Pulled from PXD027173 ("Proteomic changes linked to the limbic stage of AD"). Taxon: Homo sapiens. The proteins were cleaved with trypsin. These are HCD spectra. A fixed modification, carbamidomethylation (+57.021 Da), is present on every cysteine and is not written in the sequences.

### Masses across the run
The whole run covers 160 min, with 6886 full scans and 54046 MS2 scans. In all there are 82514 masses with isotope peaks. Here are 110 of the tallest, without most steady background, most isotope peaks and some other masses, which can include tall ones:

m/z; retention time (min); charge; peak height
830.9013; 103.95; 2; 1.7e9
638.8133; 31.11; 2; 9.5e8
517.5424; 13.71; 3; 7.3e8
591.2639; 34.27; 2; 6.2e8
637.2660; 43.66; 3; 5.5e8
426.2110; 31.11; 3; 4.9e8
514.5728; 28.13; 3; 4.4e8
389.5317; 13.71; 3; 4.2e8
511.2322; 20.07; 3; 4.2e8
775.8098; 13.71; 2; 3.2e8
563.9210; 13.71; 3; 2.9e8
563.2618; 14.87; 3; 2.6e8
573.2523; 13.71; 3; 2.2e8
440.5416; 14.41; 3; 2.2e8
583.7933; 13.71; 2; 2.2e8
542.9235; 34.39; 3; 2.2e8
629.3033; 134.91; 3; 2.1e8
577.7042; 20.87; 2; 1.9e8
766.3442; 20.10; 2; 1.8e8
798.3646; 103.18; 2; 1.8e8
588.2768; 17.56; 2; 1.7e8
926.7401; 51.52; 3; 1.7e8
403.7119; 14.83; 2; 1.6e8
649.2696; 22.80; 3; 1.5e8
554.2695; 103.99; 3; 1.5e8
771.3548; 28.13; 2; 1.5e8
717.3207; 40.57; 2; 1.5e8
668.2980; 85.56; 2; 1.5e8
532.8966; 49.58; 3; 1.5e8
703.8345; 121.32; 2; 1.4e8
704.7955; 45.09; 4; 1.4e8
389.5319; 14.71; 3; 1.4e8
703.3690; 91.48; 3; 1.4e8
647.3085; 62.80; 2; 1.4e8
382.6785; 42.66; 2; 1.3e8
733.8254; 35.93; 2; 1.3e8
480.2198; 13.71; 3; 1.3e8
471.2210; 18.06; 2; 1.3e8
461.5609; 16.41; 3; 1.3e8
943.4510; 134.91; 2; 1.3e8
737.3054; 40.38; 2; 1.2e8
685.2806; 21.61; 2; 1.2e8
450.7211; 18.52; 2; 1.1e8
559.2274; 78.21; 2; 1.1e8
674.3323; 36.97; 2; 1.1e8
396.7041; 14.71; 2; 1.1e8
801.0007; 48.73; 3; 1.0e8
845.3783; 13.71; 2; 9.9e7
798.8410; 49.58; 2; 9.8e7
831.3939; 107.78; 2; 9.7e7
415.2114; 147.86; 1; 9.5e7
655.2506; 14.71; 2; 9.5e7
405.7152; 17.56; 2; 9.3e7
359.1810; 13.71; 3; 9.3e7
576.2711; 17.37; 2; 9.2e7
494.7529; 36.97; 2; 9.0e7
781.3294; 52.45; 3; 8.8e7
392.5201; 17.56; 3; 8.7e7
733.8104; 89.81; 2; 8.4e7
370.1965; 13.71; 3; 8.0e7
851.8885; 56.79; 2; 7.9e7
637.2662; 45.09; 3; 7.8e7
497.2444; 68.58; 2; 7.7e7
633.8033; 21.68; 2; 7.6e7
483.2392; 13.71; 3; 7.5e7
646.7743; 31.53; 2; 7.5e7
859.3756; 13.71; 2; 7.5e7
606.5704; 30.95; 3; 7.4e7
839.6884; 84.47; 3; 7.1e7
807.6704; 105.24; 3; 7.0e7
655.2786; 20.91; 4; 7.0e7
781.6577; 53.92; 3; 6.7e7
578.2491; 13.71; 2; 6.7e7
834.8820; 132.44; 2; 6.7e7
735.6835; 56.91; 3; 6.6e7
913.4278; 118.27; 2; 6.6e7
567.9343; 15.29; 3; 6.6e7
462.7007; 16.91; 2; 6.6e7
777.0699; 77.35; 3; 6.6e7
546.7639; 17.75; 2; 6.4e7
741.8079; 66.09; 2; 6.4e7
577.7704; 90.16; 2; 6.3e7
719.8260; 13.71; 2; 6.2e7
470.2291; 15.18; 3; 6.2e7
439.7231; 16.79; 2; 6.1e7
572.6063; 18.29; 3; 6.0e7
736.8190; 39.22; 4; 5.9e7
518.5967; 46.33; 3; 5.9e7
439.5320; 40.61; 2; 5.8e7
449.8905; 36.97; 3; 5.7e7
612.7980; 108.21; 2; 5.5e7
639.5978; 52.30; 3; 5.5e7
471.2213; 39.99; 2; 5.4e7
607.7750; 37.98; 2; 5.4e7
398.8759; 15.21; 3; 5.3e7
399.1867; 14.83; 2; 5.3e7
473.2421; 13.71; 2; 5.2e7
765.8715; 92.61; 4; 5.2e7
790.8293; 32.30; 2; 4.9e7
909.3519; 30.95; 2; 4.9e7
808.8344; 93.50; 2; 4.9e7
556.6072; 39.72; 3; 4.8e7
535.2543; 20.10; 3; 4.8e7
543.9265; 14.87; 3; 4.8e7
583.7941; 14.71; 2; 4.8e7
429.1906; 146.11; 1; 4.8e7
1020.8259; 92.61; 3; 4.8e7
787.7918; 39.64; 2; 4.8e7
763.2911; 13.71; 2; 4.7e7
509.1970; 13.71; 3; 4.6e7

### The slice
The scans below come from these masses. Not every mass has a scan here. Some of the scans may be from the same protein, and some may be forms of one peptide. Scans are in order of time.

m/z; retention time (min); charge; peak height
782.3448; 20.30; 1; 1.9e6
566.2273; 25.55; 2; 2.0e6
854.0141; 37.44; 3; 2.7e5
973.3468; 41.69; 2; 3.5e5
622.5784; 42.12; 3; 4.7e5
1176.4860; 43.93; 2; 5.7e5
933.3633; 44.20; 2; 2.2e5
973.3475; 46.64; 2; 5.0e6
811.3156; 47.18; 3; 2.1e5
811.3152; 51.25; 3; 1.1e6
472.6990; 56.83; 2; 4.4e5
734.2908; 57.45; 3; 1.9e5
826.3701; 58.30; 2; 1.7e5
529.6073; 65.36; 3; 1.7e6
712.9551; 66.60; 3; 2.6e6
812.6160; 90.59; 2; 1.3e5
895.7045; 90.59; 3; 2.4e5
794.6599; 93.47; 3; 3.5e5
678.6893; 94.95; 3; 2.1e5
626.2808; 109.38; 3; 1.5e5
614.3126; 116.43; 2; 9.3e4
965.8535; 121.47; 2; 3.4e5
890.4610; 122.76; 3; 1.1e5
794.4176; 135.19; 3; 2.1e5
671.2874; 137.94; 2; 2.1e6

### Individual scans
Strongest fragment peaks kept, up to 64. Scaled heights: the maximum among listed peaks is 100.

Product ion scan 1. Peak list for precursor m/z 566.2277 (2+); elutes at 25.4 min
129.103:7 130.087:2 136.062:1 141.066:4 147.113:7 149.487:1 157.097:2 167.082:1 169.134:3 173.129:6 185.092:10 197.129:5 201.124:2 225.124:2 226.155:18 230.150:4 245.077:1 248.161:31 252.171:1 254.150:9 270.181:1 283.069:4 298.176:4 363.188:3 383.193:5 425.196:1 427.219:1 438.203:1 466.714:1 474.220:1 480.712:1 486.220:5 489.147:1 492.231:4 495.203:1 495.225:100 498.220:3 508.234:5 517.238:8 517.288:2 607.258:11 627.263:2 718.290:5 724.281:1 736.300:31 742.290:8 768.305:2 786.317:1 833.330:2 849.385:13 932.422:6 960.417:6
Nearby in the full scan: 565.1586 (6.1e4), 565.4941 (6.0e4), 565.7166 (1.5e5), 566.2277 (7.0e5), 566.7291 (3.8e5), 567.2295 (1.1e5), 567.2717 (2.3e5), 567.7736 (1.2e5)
Best match: TT[Phospho]IEDEDTK (90%) / T[Phospho]TIEDEDTK (5%)
Ions assigned for the leading candidate: 129.103 [y1-H2O] | 130.087 [y1-NH3] | 147.113 [y1] | 185.092 [b2-H3PO4] | 230.150 [y2-H2O] | 245.077 [internal-ED] | 248.161 [y2] | 283.069 [b2] | 298.176 [b3-H3PO4] | 363.188 [y3] | 425.196 [y7++] | 427.219 [b4-H3PO4] | 466.714 [y8-H3PO4++] | 474.220 [y4-H2O] | 489.147 [internal-EDED] | 492.231 [y4] | 517.238 [parent-H3PO4++] | 607.258 [y5] | 718.290 [y6-H2O] | 736.300 [y6] | 786.317 [b7-H3PO4] | 849.385 [y7] | 932.422 [y8-H3PO4]

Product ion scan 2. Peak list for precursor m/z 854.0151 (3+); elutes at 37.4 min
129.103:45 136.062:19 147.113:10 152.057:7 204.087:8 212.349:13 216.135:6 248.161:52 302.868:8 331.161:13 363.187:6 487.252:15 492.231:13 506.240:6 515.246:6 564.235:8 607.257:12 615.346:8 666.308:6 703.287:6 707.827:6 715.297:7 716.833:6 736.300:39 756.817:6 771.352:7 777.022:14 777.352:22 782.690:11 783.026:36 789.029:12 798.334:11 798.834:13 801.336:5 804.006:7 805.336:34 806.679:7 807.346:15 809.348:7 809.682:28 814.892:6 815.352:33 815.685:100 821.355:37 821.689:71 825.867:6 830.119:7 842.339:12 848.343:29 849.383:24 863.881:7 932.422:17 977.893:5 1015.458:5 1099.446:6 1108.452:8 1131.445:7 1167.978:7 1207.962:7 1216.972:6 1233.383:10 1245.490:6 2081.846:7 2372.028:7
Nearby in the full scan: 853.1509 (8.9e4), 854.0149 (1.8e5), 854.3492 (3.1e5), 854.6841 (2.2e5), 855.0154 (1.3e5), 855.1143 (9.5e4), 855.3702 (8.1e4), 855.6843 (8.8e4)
Best match: KSDGVKES[Phospho]SESTNTT[Phospho]IEDEDTK (45%) / KSDGVKESS[Phospho]ESTNTT[Phospho]IEDEDTK (40%) / KSDGVKES[Phospho]SESTNT[Phospho]TIEDEDTK (5%) / KSDGVKESS[Phospho]ESTNT[Phospho]TIEDEDTK (5%)
Ions assigned for the leading candidate: 129.103 [y1-H2O] | 147.113 [y1] | 216.135 [b2] | 248.161 [y2] | 331.161 [b3] | 363.187 [y3] | 487.252 [b5] | 492.231 [y4] | 515.246 [b10-H3PO4++] | 564.235 [b10++] | 607.257 [y5] | 615.346 [b6] | 666.308 [b13-H3PO4++] | 715.297 [b13++] | 716.833 [b14-H3PO4++] | 736.300 [y6] | 756.817 [b14-H2O++] | 807.346 [b15-H3PO4++] | 821.355 [parent-H3PO4+++] | 821.689 [parent-H3PO4+++ M+1] | 848.343 [parent-NH3+++] | 849.383 [y7] | 863.881 [b16-H3PO4++] | 932.422 [y8-H3PO4] | 1131.445 [y9] | 1207.962 [y21-NH3++] | 1245.490 [y10]

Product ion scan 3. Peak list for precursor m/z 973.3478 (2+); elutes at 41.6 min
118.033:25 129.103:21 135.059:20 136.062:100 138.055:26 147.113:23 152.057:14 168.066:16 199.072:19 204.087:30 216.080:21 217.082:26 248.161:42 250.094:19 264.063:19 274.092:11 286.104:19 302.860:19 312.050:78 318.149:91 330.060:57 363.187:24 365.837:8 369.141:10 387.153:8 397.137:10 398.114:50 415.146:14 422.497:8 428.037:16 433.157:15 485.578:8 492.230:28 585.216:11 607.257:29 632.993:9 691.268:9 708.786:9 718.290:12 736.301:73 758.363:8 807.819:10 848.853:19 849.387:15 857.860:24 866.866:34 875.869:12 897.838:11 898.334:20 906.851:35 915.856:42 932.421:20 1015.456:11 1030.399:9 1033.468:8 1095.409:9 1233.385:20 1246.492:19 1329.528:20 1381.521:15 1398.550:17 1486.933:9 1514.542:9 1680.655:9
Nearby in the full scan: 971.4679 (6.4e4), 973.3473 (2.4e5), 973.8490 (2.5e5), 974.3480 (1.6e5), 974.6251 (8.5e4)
Relative to scan 1, the neutral mass is about 814.24 Da heavier. Recurring here: that scan's y1, y2, y3, y4, y5, y6 and y7.
Best match: ESSES[Phospho]TNTT[Phospho]IEDEDTK (65%) / ESSEST[Phospho]NTT[Phospho]IEDEDTK (25%)
Ions assigned for the leading candidate: 129.103 [y1-H2O] | 147.113 [y1] | 199.072 [b2-H2O] | 217.082 [b2] | 248.161 [y2] | 286.104 [b3-H2O] | 363.187 [y3] | 415.146 [b4-H2O] | 433.157 [b4] | 492.230 [y4] | 607.257 [y5] | 718.290 [y6-H2O] | 736.301 [y6] | 849.387 [y7] | 932.421 [y8-H3PO4] | 1030.399 [y8] | 1033.468 [y9-H3PO4]

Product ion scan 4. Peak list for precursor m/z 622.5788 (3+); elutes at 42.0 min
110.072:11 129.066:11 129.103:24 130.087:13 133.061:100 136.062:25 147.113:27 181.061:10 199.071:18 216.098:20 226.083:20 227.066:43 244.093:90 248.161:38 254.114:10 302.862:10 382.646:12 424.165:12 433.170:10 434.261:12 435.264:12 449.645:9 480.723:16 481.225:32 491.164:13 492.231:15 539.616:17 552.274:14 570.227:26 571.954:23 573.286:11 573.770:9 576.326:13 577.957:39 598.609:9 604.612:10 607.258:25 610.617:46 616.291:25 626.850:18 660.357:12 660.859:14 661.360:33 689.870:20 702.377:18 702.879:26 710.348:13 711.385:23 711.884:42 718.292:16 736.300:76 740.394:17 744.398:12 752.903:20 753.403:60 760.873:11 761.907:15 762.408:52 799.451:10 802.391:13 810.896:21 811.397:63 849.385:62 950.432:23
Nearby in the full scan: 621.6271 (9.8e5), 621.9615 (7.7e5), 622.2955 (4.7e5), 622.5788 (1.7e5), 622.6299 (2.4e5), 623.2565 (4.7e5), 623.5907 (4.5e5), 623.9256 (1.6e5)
Best match: ESSES[Phospho]TNTTIEDEDTK (30%) / ES[Phospho]SESTNTTIEDEDTK (25%) / ESS[Phospho]ESTNTTIEDEDTK (20%) / ESSEST[Phospho]NTTIEDEDTK (10%)
Ions assigned for the leading candidate: 129.103 [y1-H2O] | 130.087 [y1-NH3] | 147.113 [y1] | 199.071 [b2-H2O] | 248.161 [y2] | 492.231 [y4] | 607.258 [y5] | 718.292 [y6-H2O] | 736.300 [y6] | 849.385 [y7] | 950.432 [y8]

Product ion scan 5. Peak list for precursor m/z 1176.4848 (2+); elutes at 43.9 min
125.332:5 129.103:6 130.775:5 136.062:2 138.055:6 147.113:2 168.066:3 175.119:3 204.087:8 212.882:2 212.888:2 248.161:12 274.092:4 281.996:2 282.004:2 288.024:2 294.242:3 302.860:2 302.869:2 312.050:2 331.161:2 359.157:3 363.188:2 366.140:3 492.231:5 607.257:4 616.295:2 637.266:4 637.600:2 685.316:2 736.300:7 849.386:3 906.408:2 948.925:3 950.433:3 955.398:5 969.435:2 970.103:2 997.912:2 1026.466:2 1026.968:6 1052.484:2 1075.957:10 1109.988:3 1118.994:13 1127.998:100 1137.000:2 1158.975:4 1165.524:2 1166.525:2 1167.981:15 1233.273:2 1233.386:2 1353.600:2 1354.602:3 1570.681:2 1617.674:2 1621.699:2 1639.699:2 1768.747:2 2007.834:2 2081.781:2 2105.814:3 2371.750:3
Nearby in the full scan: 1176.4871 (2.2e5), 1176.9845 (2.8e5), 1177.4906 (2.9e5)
Relative to scan 1, this peptide measures about 1220.51 Da heavier. Recurring here: scan 1's y1, y2, y3, y4, y5, y6 and y7.
Best match: SDGVKES[Phospho]SESTNTTIEDEDTK (60%) / SDGVKESS[Phospho]ESTNTTIEDEDTK (30%)
Ions assigned for the leading candidate: 129.103 [y1-H2O] | 147.113 [y1] | 248.161 [y2] | 331.161 [a4] | 359.157 [b4] | 363.188 [y3] | 492.231 [y4] | 607.257 [y5] | 616.295 [b6] | 685.316 [b7-H3PO4] | 736.300 [y6] | 849.386 [y7] | 950.433 [y8] | 1026.466 [y19-H3PO4++] | 1165.524 [y10] | 1166.525 [y10 M+1] | 1167.981 [parent-NH3++] | 1353.600 [y12] | 1354.602 [y12 M+1]

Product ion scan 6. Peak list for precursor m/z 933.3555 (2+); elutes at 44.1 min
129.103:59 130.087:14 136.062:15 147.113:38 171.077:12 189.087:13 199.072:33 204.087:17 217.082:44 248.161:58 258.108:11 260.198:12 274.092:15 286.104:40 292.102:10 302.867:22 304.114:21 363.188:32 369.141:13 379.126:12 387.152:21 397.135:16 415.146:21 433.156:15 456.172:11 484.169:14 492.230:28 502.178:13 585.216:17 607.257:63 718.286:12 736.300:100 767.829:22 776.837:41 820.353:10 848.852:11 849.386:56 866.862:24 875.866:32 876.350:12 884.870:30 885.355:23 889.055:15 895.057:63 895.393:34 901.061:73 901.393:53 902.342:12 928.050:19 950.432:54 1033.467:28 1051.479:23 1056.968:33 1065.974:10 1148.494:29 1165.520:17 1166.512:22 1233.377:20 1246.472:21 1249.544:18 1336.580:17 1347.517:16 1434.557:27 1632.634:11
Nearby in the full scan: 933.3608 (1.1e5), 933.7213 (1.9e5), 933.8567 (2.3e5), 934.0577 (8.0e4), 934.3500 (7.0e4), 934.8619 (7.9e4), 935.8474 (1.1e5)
Against scan 1, the neutral mass is about 734.26 Da heavier. Shared peaks include that scan's y1, y2, y3, y4, y5, y6 and y7.
Best match: ESSES[Phospho]TNTTIEDEDTK (85%) / ESSEST[Phospho]NTTIEDEDTK (5%)
Ions assigned for the leading candidate: 129.103 [y1-H2O] | 130.087 [y1-NH3] | 147.113 [y1] | 189.087 [a2] | 199.072 [b2-H2O] | 217.082 [b2] | 248.161 [y2] | 286.104 [b3-H2O] | 304.114 [b3] | 363.188 [y3] | 415.146 [b4-H2O] | 433.156 [b4] | 492.230 [y4] | 502.178 [b5-H3PO4] | 607.257 [y5] | 718.286 [y6-H2O] | 736.300 [y6] | 849.386 [y7] | 950.432 [y8] | 1033.467 [y9-H2O] | 1051.479 [y9] | 1148.494 [y10-NH3] | 1165.520 [y10] | 1249.544 [y11-NH3]

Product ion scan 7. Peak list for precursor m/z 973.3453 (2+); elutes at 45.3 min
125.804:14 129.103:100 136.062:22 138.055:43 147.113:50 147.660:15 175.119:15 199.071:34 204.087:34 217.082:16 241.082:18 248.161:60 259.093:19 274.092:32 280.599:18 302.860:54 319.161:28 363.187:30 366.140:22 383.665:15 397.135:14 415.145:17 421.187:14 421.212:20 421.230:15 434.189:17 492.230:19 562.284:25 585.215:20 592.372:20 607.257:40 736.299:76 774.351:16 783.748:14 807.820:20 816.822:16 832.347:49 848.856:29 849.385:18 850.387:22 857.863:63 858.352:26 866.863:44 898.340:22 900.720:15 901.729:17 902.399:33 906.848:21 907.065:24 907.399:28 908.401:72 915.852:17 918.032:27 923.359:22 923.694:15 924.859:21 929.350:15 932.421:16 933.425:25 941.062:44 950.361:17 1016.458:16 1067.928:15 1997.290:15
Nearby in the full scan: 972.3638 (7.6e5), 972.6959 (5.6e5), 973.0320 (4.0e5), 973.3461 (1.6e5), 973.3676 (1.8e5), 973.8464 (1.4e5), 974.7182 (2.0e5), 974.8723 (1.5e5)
Best match: ESSES[Phospho]TNTT[Phospho]IEDEDTK (40%) / ESS[Phospho]ESTNTT[Phospho]IEDEDTK (20%) / ESSES[Phospho]TNT[Phospho]TIEDEDTK (10%) / ESSEST[Phospho]NTT[Phospho]IEDEDTK (10%)
Ions assigned for the leading candidate: 129.103 [y1-H2O] | 147.113 [y1] | 199.071 [b2-H2O] | 217.082 [b2] | 248.161 [y2] | 363.187 [y3] | 415.145 [b4-H2O] | 492.230 [y4] | 607.257 [y5] | 736.299 [y6] | 849.385 [y7] | 932.421 [y8-H3PO4]

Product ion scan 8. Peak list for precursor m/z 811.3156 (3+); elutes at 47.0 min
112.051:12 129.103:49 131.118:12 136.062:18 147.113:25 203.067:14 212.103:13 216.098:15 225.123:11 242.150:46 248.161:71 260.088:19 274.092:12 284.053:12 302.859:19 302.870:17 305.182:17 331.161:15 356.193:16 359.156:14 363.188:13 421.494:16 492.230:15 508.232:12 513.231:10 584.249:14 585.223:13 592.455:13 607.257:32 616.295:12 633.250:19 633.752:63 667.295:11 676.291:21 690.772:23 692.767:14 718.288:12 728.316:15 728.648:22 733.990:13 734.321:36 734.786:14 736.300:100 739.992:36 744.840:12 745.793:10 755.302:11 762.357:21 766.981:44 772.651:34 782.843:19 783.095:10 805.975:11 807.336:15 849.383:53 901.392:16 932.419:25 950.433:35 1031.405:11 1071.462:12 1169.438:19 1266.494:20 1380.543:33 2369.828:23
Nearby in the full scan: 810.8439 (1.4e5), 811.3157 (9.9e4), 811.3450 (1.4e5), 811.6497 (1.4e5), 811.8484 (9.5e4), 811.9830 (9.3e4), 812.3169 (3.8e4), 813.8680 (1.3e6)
Best match: SDGVKES[Phospho]SES[Phospho]TNTTIEDEDTK (30%) / SDGVKESS[Phospho]ES[Phospho]TNTTIEDEDTK (25%) / SDGVKESS[Phospho]EST[Phospho]NTTIEDEDTK (15%) / SDGVKES[Phospho]SEST[Phospho]NTTIEDEDTK (15%)
Ions assigned for the leading candidate: 129.103 [y1-H2O] | 147.113 [y1] | 203.067 [b2] | 248.161 [y2] | 260.088 [b3] | 331.161 [a4] | 359.156 [b4] | 363.188 [y3] | 492.230 [y4] | 585.223 [b11-H3PO4++] | 607.257 [y5] | 616.295 [b6] | 692.767 [b13-H3PO4++] | 718.288 [y6-H2O] | 736.300 [y6] | 849.383 [y7] | 901.392 [b9-H3PO4] | 932.419 [y8-H2O] | 950.433 [y8] | 1169.438 [b11-H3PO4]

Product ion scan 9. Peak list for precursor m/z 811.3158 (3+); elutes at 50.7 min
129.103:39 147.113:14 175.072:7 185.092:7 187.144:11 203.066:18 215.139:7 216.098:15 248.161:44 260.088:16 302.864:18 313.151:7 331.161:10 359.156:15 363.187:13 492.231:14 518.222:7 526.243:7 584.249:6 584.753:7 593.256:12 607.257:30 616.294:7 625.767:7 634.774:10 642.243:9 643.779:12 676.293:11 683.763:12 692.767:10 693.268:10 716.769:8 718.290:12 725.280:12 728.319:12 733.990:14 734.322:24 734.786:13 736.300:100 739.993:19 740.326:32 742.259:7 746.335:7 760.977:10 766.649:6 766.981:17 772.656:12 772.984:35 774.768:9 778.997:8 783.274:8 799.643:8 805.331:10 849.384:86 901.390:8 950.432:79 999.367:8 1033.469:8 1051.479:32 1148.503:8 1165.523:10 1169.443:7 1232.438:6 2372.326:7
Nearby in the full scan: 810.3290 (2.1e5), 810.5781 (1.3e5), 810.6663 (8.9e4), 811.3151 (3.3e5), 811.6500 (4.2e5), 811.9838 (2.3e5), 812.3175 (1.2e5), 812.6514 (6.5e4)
Compared with scan 6, this peptide measures about 566.23 Da heavier. Shared peaks include that scan's y3, y4, y5, y6, y7, y8, y9 and y10. Shifted by that mass: scan 6's b4 to 999.367 (b9 here).
Best match: SDGVKES[Phospho]SES[Phospho]TNTTIEDEDTK (55%) / SDGVKESS[Phospho]ES[Phospho]TNTTIEDEDTK (40%)
Ions assigned for the leading candidate: 129.103 [y1-H2O] | 147.113 [y1] | 175.072 [a2] | 187.144 [internal-TI-CO] | 203.066 [b2] | 215.139 [internal-TI] | 216.098 [internal-TN] | 248.161 [y2] | 260.088 [b3] | 331.161 [a4] | 359.156 [b4] | 363.187 [y3] | 492.231 [y4] | 526.243 [y9++] | 607.257 [y5] | 616.294 [b6] | 642.243 [b12-H3PO4++] | 692.767 [b13-H3PO4++] | 693.268 [b13-H3PO4++ M+1] | 718.290 [y6-H2O] | 736.300 [y6] | 783.274 [b14-H2O++] | 849.384 [y7] | 901.390 [b9-H3PO4] | 950.432 [y8] | 999.367 [b9] | 1033.469 [y9-H2O] | 1051.479 [y9] | 1148.503 [y10-NH3] | 1165.523 [y10] | 1169.443 [b11-H3PO4]

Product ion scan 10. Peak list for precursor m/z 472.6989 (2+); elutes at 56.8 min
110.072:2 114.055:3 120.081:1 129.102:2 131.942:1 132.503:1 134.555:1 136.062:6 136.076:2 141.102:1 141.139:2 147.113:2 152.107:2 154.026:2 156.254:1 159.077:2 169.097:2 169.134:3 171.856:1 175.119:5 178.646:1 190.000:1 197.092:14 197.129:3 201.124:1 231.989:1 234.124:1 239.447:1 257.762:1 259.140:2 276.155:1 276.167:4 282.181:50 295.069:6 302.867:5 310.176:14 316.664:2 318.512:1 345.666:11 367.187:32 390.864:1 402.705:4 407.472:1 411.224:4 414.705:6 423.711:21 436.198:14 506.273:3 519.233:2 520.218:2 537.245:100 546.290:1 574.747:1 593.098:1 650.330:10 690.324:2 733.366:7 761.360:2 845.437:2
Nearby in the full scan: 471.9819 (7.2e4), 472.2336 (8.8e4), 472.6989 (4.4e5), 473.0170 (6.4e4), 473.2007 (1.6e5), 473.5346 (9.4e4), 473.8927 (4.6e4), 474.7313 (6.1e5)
Best match: [Acetyl]-AT[Phospho]ITCTR (99%)
Ions assigned: 114.055 [b1] | 175.119 [y1] | 197.092 [b2-H3PO4] | 259.140 [y2-NH3] | 276.167 [y2] | 295.069 [b2] | 310.176 [b3-H3PO4] | 316.664 [y5-H2O++] | 367.187 [y6-H3PO4++] | 411.224 [b4-H3PO4] | 423.711 [parent-H3PO4++] | 436.198 [y3] | 519.233 [y4-H2O] | 520.218 [y4-NH3] | 537.245 [y4] | 650.330 [y5] | 733.366 [y6-H3PO4]

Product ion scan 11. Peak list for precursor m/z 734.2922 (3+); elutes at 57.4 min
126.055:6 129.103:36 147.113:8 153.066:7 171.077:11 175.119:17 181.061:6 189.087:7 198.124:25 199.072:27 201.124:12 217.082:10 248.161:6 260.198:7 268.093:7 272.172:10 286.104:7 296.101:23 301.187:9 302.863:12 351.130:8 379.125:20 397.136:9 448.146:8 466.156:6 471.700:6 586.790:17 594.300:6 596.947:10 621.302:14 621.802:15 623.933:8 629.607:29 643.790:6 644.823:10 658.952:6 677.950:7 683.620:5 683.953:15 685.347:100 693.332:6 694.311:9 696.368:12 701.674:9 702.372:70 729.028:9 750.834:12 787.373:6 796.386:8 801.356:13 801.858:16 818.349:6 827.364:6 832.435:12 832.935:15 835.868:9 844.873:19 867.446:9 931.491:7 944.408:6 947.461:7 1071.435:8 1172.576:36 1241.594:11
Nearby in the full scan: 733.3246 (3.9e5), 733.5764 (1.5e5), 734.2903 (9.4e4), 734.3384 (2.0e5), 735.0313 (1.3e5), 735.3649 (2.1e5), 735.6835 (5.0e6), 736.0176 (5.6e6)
Best match: ESS[Phospho]ESTNTTIEDEDT[Phospho]KVR (40%) / ESSES[Phospho]TNTTIEDEDT[Phospho]KVR (40%) / ES[Phospho]SESTNTTIEDEDT[Phospho]KVR (15%)
Ions assigned for the leading candidate: 175.119 [y1] | 189.087 [a2] | 199.072 [b2-H2O] | 217.082 [b2] | 286.104 [b3-H3PO4] | 471.700 [y7++] | 594.300 [y10-H3PO4++] | 644.823 [y11-H3PO4++] | 750.834 [y12++] | 801.356 [y13++] | 801.858 [y13++ M+1] | 827.364 [y6] | 835.868 [y14-H2O++] | 844.873 [y14++] | 1071.435 [y8]

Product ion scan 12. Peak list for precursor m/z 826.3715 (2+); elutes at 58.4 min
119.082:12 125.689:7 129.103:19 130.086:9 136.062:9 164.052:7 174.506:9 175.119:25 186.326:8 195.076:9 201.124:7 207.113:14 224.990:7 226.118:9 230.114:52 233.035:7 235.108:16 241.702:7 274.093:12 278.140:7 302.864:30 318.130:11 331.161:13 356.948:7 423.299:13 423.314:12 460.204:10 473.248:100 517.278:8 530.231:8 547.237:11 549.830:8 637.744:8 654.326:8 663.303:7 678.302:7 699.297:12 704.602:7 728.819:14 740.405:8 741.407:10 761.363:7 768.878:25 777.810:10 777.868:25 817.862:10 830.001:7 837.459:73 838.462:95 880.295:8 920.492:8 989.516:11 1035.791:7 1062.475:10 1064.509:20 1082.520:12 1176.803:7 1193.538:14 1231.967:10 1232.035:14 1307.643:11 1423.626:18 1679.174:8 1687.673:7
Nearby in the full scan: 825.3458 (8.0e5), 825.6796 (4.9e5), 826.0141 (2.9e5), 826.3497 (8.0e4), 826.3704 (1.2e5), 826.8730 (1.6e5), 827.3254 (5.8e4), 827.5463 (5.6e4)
Best match: TQTESST[Phospho]PPGIPGGSR (85%) / TQTESS[Phospho]TPPGIPGGSR (10%)
Ions assigned for the leading candidate: 175.119 [y1] | 230.114 [b2] | 318.130 [internal-TES] | 331.161 [b3] | 460.204 [b4] | 473.248 [y5] | 547.237 [b5] | 740.405 [y8] | 817.862 [parent-NH3++] | 837.459 [y9] | 920.492 [y10-H3PO4]

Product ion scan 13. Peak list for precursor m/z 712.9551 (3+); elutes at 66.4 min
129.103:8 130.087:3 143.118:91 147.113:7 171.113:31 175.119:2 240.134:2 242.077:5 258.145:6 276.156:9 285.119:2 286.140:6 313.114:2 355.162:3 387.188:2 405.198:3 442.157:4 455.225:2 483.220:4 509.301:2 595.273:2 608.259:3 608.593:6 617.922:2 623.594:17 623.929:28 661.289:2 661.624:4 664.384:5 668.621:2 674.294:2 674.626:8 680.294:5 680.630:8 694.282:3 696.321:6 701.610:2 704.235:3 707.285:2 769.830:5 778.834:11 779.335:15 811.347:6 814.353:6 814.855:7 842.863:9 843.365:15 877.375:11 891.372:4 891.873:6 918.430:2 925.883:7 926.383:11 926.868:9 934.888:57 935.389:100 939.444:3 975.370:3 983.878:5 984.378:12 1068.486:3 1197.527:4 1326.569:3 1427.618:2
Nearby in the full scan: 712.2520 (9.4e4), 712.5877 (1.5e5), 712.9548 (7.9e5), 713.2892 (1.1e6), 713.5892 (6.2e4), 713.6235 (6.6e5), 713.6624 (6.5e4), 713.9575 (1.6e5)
Best match: NEEEDQKEDEEDQNEEK (30%) / [Gln->pyro-Glu]-QNT[Phospho]AWEFEES[Phospho]PRSERK (25%) / [Gln->pyro-Glu]-QNT[Phospho]AWEFEESPRS[Phospho]ERK (15%)
Ions assigned for the leading candidate: 129.103 [y1-H2O] | 130.087 [y1-NH3] | 147.113 [y1] | 258.145 [y2-H2O] | 276.156 [y2] | 387.188 [y3-H2O] | 405.198 [y3] | 707.285 [parent-NH3+++] | 891.372 [y7] | 984.378 [b8-H2O]

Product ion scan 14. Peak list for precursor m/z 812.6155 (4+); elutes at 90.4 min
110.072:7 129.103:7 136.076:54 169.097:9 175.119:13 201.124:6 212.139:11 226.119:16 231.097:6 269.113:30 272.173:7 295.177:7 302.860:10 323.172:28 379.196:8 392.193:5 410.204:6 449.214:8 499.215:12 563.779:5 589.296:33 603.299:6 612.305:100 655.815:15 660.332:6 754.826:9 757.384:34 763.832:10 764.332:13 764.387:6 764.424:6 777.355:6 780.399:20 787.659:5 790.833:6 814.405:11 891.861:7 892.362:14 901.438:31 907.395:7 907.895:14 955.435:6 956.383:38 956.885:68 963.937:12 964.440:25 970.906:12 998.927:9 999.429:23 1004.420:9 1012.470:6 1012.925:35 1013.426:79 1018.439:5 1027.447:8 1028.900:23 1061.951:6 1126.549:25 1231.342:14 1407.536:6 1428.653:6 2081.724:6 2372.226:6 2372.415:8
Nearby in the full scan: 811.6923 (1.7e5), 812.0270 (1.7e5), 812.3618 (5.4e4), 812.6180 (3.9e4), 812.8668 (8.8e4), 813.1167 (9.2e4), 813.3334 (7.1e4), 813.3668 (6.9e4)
Best match: TGEQT[Phospho]PPHEHICLSDELPPQSGPAPTTDR (75%) / T[Phospho]GEQTPPHEHICLSDELPPQSGPAPTTDR (10%)
Ions assigned for the leading candidate: 110.072 [immonium H] | 175.119 [y1] | 226.119 [internal-GPA] | 323.172 [internal-PPQ] | 379.196 [y7++] | 410.204 [internal-PPQS] | 499.215 [b5-H3PO4] | 563.779 [y11++] | 589.296 [y5] | 603.299 [y12-H2O++] | 612.305 [y12++] | 660.332 [y6] | 757.384 [y7] | 790.833 [b13++] | 814.405 [y8] | 891.861 [b15++] | 892.362 [b15++ M+1] | 901.438 [y9] | 907.395 [b16-H3PO4++] | 907.895 [b16-H3PO4++ M+1] | 956.383 [b16++] | 956.885 [b16++ M+1] | 963.937 [b17-H3PO4++] | 964.440 [b17-H3PO4++ M+1] | 1004.420 [b17-NH3++] | 1012.470 [y10-NH3] | 1012.925 [b17++] | 1013.426 [b17++ M+1] | 1126.549 [y11]

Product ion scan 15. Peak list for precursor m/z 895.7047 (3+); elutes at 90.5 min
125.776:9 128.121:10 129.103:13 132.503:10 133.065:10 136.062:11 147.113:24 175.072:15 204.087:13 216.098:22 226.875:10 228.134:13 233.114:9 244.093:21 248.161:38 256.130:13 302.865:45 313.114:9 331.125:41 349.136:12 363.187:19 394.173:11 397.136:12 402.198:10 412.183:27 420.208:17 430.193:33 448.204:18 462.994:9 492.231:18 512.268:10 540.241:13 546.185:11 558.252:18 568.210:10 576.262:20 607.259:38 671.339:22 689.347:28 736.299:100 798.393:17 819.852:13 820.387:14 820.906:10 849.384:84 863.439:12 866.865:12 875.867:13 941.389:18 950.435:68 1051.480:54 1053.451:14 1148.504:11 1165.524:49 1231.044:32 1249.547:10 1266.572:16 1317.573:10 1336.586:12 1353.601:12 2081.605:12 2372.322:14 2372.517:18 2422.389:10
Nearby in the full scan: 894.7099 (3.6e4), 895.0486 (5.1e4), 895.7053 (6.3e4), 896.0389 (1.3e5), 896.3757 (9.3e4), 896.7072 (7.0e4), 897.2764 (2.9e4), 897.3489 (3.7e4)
Compared with scan 6, the neutral mass is about 819.40 Da heavier. Recurring here: scan 6's y3, y4, y5, y6, y7, y8, y9 and y10.
Best match: SSSSVQLMESS[Phospho]ESTNTTIEDEDTK (55%) / SSSSVQLMES[Phospho]SESTNTTIEDEDTK (45%)
Ions assigned for the leading candidate: 129.103 [y1-H2O] | 147.113 [y1] | 175.072 [b2] | 216.098 [internal-TN] | 228.134 [internal-VQ] | 244.093 [b3-H2O] | 248.161 [y2] | 331.125 [b4-H2O] | 349.136 [b4] | 363.187 [y3] | 402.198 [internal-SSVQ] | 420.208 [a5] | 430.193 [b5-H2O] | 448.204 [b5] | 492.231 [y4] | 558.252 [b6-H2O] | 576.262 [b6] | 607.259 [y5] | 671.339 [b7-H2O] | 689.347 [b7] | 736.299 [y6] | 819.852 [y15-H3PO4++] | 820.387 [b8] | 849.384 [y7] | 950.435 [y8] | 1051.480 [y9] | 1148.504 [y10-NH3] | 1165.524 [y10] | 1249.547 [y11-NH3] | 1266.572 [y11] | 1336.586 [y12-NH3] | 1353.601 [y12]

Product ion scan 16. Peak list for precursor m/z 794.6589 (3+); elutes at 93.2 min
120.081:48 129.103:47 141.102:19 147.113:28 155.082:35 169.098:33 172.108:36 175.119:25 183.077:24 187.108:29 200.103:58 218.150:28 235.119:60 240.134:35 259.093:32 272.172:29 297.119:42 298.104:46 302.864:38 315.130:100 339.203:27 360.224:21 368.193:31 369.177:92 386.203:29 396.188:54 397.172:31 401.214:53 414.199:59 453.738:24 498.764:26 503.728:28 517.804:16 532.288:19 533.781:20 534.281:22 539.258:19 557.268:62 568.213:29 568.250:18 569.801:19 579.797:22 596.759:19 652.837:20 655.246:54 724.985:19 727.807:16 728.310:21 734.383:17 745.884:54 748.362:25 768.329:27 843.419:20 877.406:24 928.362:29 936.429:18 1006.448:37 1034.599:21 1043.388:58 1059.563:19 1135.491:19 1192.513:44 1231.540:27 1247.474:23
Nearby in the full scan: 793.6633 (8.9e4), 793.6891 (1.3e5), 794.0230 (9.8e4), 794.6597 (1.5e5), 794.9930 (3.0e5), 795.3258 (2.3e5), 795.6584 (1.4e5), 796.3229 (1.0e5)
Best match: PHPSISEEEEGFDCLSS[Phospho]PER (95%)
Ions assigned: 120.081 [immonium F] | 175.119 [y1] | 235.119 [b2] | 401.214 [y3] | 503.728 [b9++] | 532.288 [b5] | 557.268 [y5-H3PO4] | 568.213 [y4] | 568.250 [b10++] | 596.759 [b11++] | 655.246 [y5] | 727.807 [b13++] | 728.310 [b13++ M+1] | 748.362 [b7] | 768.329 [y6] | 877.406 [b8] | 928.362 [y7] | 1006.448 [b9] | 1043.388 [y8] | 1135.491 [b10] | 1192.513 [b11] | 1247.474 [y10]

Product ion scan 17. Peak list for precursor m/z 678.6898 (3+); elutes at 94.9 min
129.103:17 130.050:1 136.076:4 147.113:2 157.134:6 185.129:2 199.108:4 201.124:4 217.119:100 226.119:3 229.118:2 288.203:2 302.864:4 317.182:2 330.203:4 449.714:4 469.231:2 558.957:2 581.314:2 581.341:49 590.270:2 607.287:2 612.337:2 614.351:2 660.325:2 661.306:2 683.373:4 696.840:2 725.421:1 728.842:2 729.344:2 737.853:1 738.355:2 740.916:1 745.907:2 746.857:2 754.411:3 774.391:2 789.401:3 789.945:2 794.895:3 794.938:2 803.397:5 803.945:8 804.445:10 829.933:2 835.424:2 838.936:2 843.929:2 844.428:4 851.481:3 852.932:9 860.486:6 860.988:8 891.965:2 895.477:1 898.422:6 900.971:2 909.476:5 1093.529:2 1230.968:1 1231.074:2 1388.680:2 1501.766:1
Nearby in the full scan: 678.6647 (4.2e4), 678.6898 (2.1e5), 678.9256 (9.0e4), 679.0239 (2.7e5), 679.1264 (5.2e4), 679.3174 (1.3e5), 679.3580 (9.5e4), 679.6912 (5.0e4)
Best match: STKPSLS[Phospho]PSKPQSSLVIPT (75%) / STKPSLSPS[Phospho]KPQSSLVIPT (10%)
Ions assigned for the leading candidate: 199.108 [y2-H2O] | 201.124 [internal-SL] | 217.119 [y2] | 226.119 [internal-PQ] | 317.182 [b3] | 330.203 [y3] | 612.337 [internal-PQSSLV] | 614.351 [b6] | 683.373 [b7-H3PO4] | 737.853 [b14-H2O++] | 738.355 [b14-H2O++ M+1] | 746.857 [b14++] | 754.411 [b15-H3PO4++] | 803.397 [b15++] | 803.945 [b16-H3PO4++] | 804.445 [b16-H3PO4++ M+1] | 843.929 [b16-H2O++] | 852.932 [b16++] | 860.486 [b17-H3PO4++] | 860.988 [b17-H3PO4++ M+1] | 909.476 [b17++] | 1093.529 [b10]

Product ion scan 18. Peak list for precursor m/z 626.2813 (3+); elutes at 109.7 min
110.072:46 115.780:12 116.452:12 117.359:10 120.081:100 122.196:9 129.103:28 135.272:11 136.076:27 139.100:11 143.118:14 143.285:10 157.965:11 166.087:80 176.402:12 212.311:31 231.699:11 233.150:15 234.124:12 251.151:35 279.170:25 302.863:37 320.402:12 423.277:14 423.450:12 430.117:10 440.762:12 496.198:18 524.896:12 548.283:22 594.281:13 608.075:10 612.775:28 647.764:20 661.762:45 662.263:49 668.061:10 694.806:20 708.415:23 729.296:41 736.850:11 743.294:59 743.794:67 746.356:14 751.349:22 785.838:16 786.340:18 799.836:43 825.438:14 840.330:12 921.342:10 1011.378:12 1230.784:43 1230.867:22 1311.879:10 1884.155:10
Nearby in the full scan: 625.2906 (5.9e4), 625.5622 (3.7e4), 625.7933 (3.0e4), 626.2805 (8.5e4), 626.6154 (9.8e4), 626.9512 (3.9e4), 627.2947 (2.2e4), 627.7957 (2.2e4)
Best match: LHDS[Phospho]ISEEGHHYLIF (60%) / LHDSIS[Phospho]EEGHHYLIF (40%)
Ions assigned for the leading candidate: 110.072 [immonium H] | 120.081 [immonium F] | 136.076 [immonium Y] | 166.087 [y1] | 251.151 [b2] | 279.170 [y2] | 548.283 [b5-H3PO4] | 612.775 [b11-H3PO4++] | 661.762 [b11++] | 662.263 [b11++ M+1] | 743.294 [b12++] | 743.794 [b12++ M+1] | 799.836 [b13++]

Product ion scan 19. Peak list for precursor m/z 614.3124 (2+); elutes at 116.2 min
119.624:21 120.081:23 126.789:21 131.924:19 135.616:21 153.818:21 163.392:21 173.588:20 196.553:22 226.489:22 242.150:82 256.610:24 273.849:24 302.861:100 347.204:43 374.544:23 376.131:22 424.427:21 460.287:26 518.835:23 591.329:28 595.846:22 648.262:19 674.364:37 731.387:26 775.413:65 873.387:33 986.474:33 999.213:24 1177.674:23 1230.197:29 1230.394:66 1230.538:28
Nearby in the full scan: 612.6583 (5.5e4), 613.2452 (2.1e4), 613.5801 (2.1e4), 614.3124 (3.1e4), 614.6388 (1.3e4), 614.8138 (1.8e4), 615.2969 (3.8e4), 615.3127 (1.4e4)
Best match: GAILTT[Phospho]MLATR (95%)
Ions assigned: 242.150 [b3] | 347.204 [y3] | 460.287 [y4] | 591.329 [y5] | 674.364 [y6-H3PO4] | 775.413 [y7-H3PO4] | 873.387 [y7] | 986.474 [y8]

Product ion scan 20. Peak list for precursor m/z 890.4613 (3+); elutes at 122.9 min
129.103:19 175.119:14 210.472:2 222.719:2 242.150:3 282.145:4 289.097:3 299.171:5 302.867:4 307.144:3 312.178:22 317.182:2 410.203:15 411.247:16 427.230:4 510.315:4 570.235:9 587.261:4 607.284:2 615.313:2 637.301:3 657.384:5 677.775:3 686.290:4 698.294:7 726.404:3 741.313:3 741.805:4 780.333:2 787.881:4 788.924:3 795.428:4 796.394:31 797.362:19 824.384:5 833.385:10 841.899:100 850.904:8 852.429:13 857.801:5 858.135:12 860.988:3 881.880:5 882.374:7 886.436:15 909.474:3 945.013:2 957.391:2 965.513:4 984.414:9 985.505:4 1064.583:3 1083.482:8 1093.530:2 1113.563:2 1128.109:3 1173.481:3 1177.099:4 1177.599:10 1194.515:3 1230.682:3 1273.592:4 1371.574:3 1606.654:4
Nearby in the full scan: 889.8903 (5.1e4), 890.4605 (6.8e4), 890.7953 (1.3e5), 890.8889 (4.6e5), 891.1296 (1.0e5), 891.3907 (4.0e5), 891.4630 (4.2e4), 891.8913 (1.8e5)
Best match: STKPSLS[Phospho]PSKPQSSLVIPTSLFCK (70%) / STKPS[Phospho]LSPSKPQSSLVIPTSLFCK (15%)
Ions assigned for the leading candidate: 129.103 [y1-H2O] | 299.171 [b3-H2O] | 307.144 [y2] | 317.182 [b3] | 637.301 [y5-NH3] | 788.924 [y14++] | 852.429 [y7] | 857.801 [parent-H3PO4+++] | 858.135 [parent-H3PO4+++ M+1] | 909.474 [b17++] | 945.013 [y17++] | 965.513 [y8] | 1064.583 [y9] | 1093.530 [b10] | 1128.109 [y21-H3PO4++] | 1177.099 [y21++] | 1177.599 [y21++ M+1]

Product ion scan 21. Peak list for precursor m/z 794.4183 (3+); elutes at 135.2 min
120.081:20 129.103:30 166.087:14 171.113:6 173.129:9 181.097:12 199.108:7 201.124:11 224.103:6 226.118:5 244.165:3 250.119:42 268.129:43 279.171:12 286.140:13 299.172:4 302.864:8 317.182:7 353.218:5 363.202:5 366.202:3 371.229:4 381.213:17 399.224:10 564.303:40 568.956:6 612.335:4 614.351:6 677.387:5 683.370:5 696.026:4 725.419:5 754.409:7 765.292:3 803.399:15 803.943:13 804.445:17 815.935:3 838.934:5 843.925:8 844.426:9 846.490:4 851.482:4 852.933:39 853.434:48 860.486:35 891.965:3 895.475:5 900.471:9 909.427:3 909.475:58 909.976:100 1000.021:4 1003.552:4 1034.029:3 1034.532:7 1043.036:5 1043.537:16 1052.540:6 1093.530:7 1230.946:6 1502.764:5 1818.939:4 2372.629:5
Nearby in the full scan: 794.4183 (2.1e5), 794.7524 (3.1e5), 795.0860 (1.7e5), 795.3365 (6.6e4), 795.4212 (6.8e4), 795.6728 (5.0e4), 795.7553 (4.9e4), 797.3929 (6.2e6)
Best match: STKPSLS[Phospho]PSKPQSSLVIPTSLF (80%) / STKPSLSPS[Phospho]KPQSSLVIPTSLF (5%)
Ions assigned for the leading candidate: 120.081 [immonium F] | 166.087 [y1] | 173.129 [internal-SL-CO] | 199.108 [b4-NH3++] | 201.124 [internal-SL] | 226.118 [internal-PQ] | 268.129 [internal-PTS-H2O] | 279.171 [y2] | 286.140 [internal-PTS] | 299.172 [b3-H2O] | 317.182 [b3] | 366.202 [y3] | 399.224 [internal-IPTS] | 564.303 [y5] | 612.335 [internal-PQSSLV] | 614.351 [b6] | 677.387 [y6] | 683.370 [b7-H3PO4] | 754.409 [b15-H3PO4++] | 803.399 [b15++] | 803.943 [b16-H3PO4++] | 804.445 [b16-H3PO4++ M+1] | 843.925 [b16-H2O++] | 844.426 [b16-NH3++] | 852.933 [b16++] | 853.434 [b16++ M+1] | 860.486 [b17-H3PO4++] | 900.471 [b17-H2O++] | 909.475 [b17++] | 909.976 [b17++ M+1] | 1000.021 [b19-NH3++] | 1043.036 [b20-H2O++] | 1043.537 [b20-NH3++] | 1093.530 [b10]

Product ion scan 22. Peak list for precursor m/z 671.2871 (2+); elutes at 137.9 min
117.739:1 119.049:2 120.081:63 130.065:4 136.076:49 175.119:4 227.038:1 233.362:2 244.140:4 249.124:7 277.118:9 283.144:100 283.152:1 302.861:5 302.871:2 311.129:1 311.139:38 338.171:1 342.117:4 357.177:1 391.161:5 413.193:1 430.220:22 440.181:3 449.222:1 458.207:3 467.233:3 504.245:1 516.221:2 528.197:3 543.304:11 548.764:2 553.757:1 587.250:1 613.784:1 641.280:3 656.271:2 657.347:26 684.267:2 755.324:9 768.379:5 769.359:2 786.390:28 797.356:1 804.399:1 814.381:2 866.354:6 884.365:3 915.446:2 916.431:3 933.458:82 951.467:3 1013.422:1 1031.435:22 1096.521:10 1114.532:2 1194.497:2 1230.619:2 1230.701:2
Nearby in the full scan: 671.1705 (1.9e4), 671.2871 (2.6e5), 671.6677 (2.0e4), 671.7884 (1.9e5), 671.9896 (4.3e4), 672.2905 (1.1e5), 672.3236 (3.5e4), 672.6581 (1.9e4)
Best match: FYFENLWS[Phospho]R (99%)
Ions assigned: 120.081 [immonium F] | 136.076 [immonium Y] | 175.119 [y1] | 244.140 [y2-H3PO4] | 249.124 [internal-FE-CO] | 277.118 [internal-FE] | 283.144 [a2] | 311.139 [b2] | 342.117 [y2] | 357.177 [internal-ENL] | 391.161 [internal-FEN] | 440.181 [internal-YFE] | 458.207 [b3] | 467.233 [y7-H3PO4++] | 504.245 [internal-FENL] | 516.221 [y7++] | 528.197 [y3] | 543.304 [y4-H3PO4] | 548.764 [y8-H3PO4++] | 587.250 [b4] | 641.280 [y4] | 657.347 [y5-H3PO4] | 684.267 [b5-NH3] | 755.324 [y5] | 786.390 [y6-H3PO4] | 797.356 [b6-NH3] | 814.381 [b6] | 866.354 [y6-H2O] | 884.365 [y6] | 933.458 [y7-H3PO4] | 1013.422 [y7-H2O] | 1031.435 [y7] | 1096.521 [y8-H3PO4] | 1194.497 [y8]

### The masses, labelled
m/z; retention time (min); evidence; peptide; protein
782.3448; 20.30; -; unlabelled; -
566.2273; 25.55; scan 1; TT[Phospho]IEDEDTK (site uncertain); CAMK2A
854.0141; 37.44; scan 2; KSDGVKES[Phospho]SESTNTT[Phospho]IEDEDTK (site uncertain); CAMK2A
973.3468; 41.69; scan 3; ESSES[Phospho]TNTT[Phospho]IEDEDTK (site uncertain); CAMK2A
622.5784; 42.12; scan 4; ESSES[Phospho]TNTTIEDEDTK (site uncertain); CAMK2A
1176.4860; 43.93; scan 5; SDGVKES[Phospho]SESTNTTIEDEDTK (site uncertain); CAMK2A
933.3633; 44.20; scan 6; ESSES[Phospho]TNTTIEDEDTK (site uncertain); CAMK2A
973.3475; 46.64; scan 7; ESSES[Phospho]TNTT[Phospho]IEDEDTK (only a guess); CAMK2A, if the peptide is right
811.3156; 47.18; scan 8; SDGVKES[Phospho]SES[Phospho]TNTTIEDEDTK (site uncertain); CAMK2A
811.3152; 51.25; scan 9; SDGVKES[Phospho]SES[Phospho]TNTTIEDEDTK (site uncertain); CAMK2A
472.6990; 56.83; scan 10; [Acetyl]-AT[Phospho]ITCTR; CAMK2A
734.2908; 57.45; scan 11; ESS[Phospho]ESTNTTIEDEDT[Phospho]KVR (site uncertain); CAMK2A
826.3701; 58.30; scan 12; TQTESST[Phospho]PPGIPGGSR (site uncertain); PDPK1 (or a close relative)
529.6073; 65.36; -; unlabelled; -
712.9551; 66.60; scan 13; NEEEDQKEDEEDQNEEK (only a guess); -
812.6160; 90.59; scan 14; TGEQT[Phospho]PPHEHICLSDELPPQSGPAPTTDR (site uncertain); MAPK8IP1
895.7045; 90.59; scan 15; SSSSVQLMESS[Phospho]ESTNTTIEDEDTK (site uncertain); a variant or close relative of CAMK2A
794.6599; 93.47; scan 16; PHPSISEEEEGFDCLSS[Phospho]PER; MAPK8IP1
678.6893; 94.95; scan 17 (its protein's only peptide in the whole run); STKPSLS[Phospho]PSKPQSSLVIPT (site uncertain); GUCY1A1 (rests on one peptide)
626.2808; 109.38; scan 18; LHDS[Phospho]ISEEGHHYLIF (site uncertain); CAMK2A
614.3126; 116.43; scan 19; GAILTT[Phospho]MLATR; CAMK2A (or a close relative)
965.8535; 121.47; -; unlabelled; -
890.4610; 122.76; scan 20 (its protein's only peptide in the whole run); STKPSLS[Phospho]PSKPQSSLVIPTSLFCK (site uncertain); GUCY1A1 (rests on one peptide)
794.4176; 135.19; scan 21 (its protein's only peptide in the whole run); STKPSLS[Phospho]PSKPQSSLVIPTSLF (site uncertain); GUCY1A1 (rests on one peptide)
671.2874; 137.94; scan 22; FYFENLWS[Phospho]R; CAMK2A

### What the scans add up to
- Scans 1, 2, 3, 4, 5, 6, 8, 9, 10, 11, 15, 18, 19 and 22: 10 peptides of Calcium/calmodulin-dependent protein kinase type II subunit alpha (CAMK2A, Q9UQM7) or of its close relatives. Scan 7 may belong here too.
- Scans 14 and 16: 2 peptides of C-Jun-amino-terminal kinase-interacting protein 1 (MAPK8IP1, Q9UQF2). These scans cover residues 201-229 and 325-344 of its 711 residues.
- Scans 17, 20 and 21: 3 peptides of Guanylate cyclase soluble subunit alpha-1 (GUCY1A1, Q02108). These scans cover residues 261-284 of its 690 residues.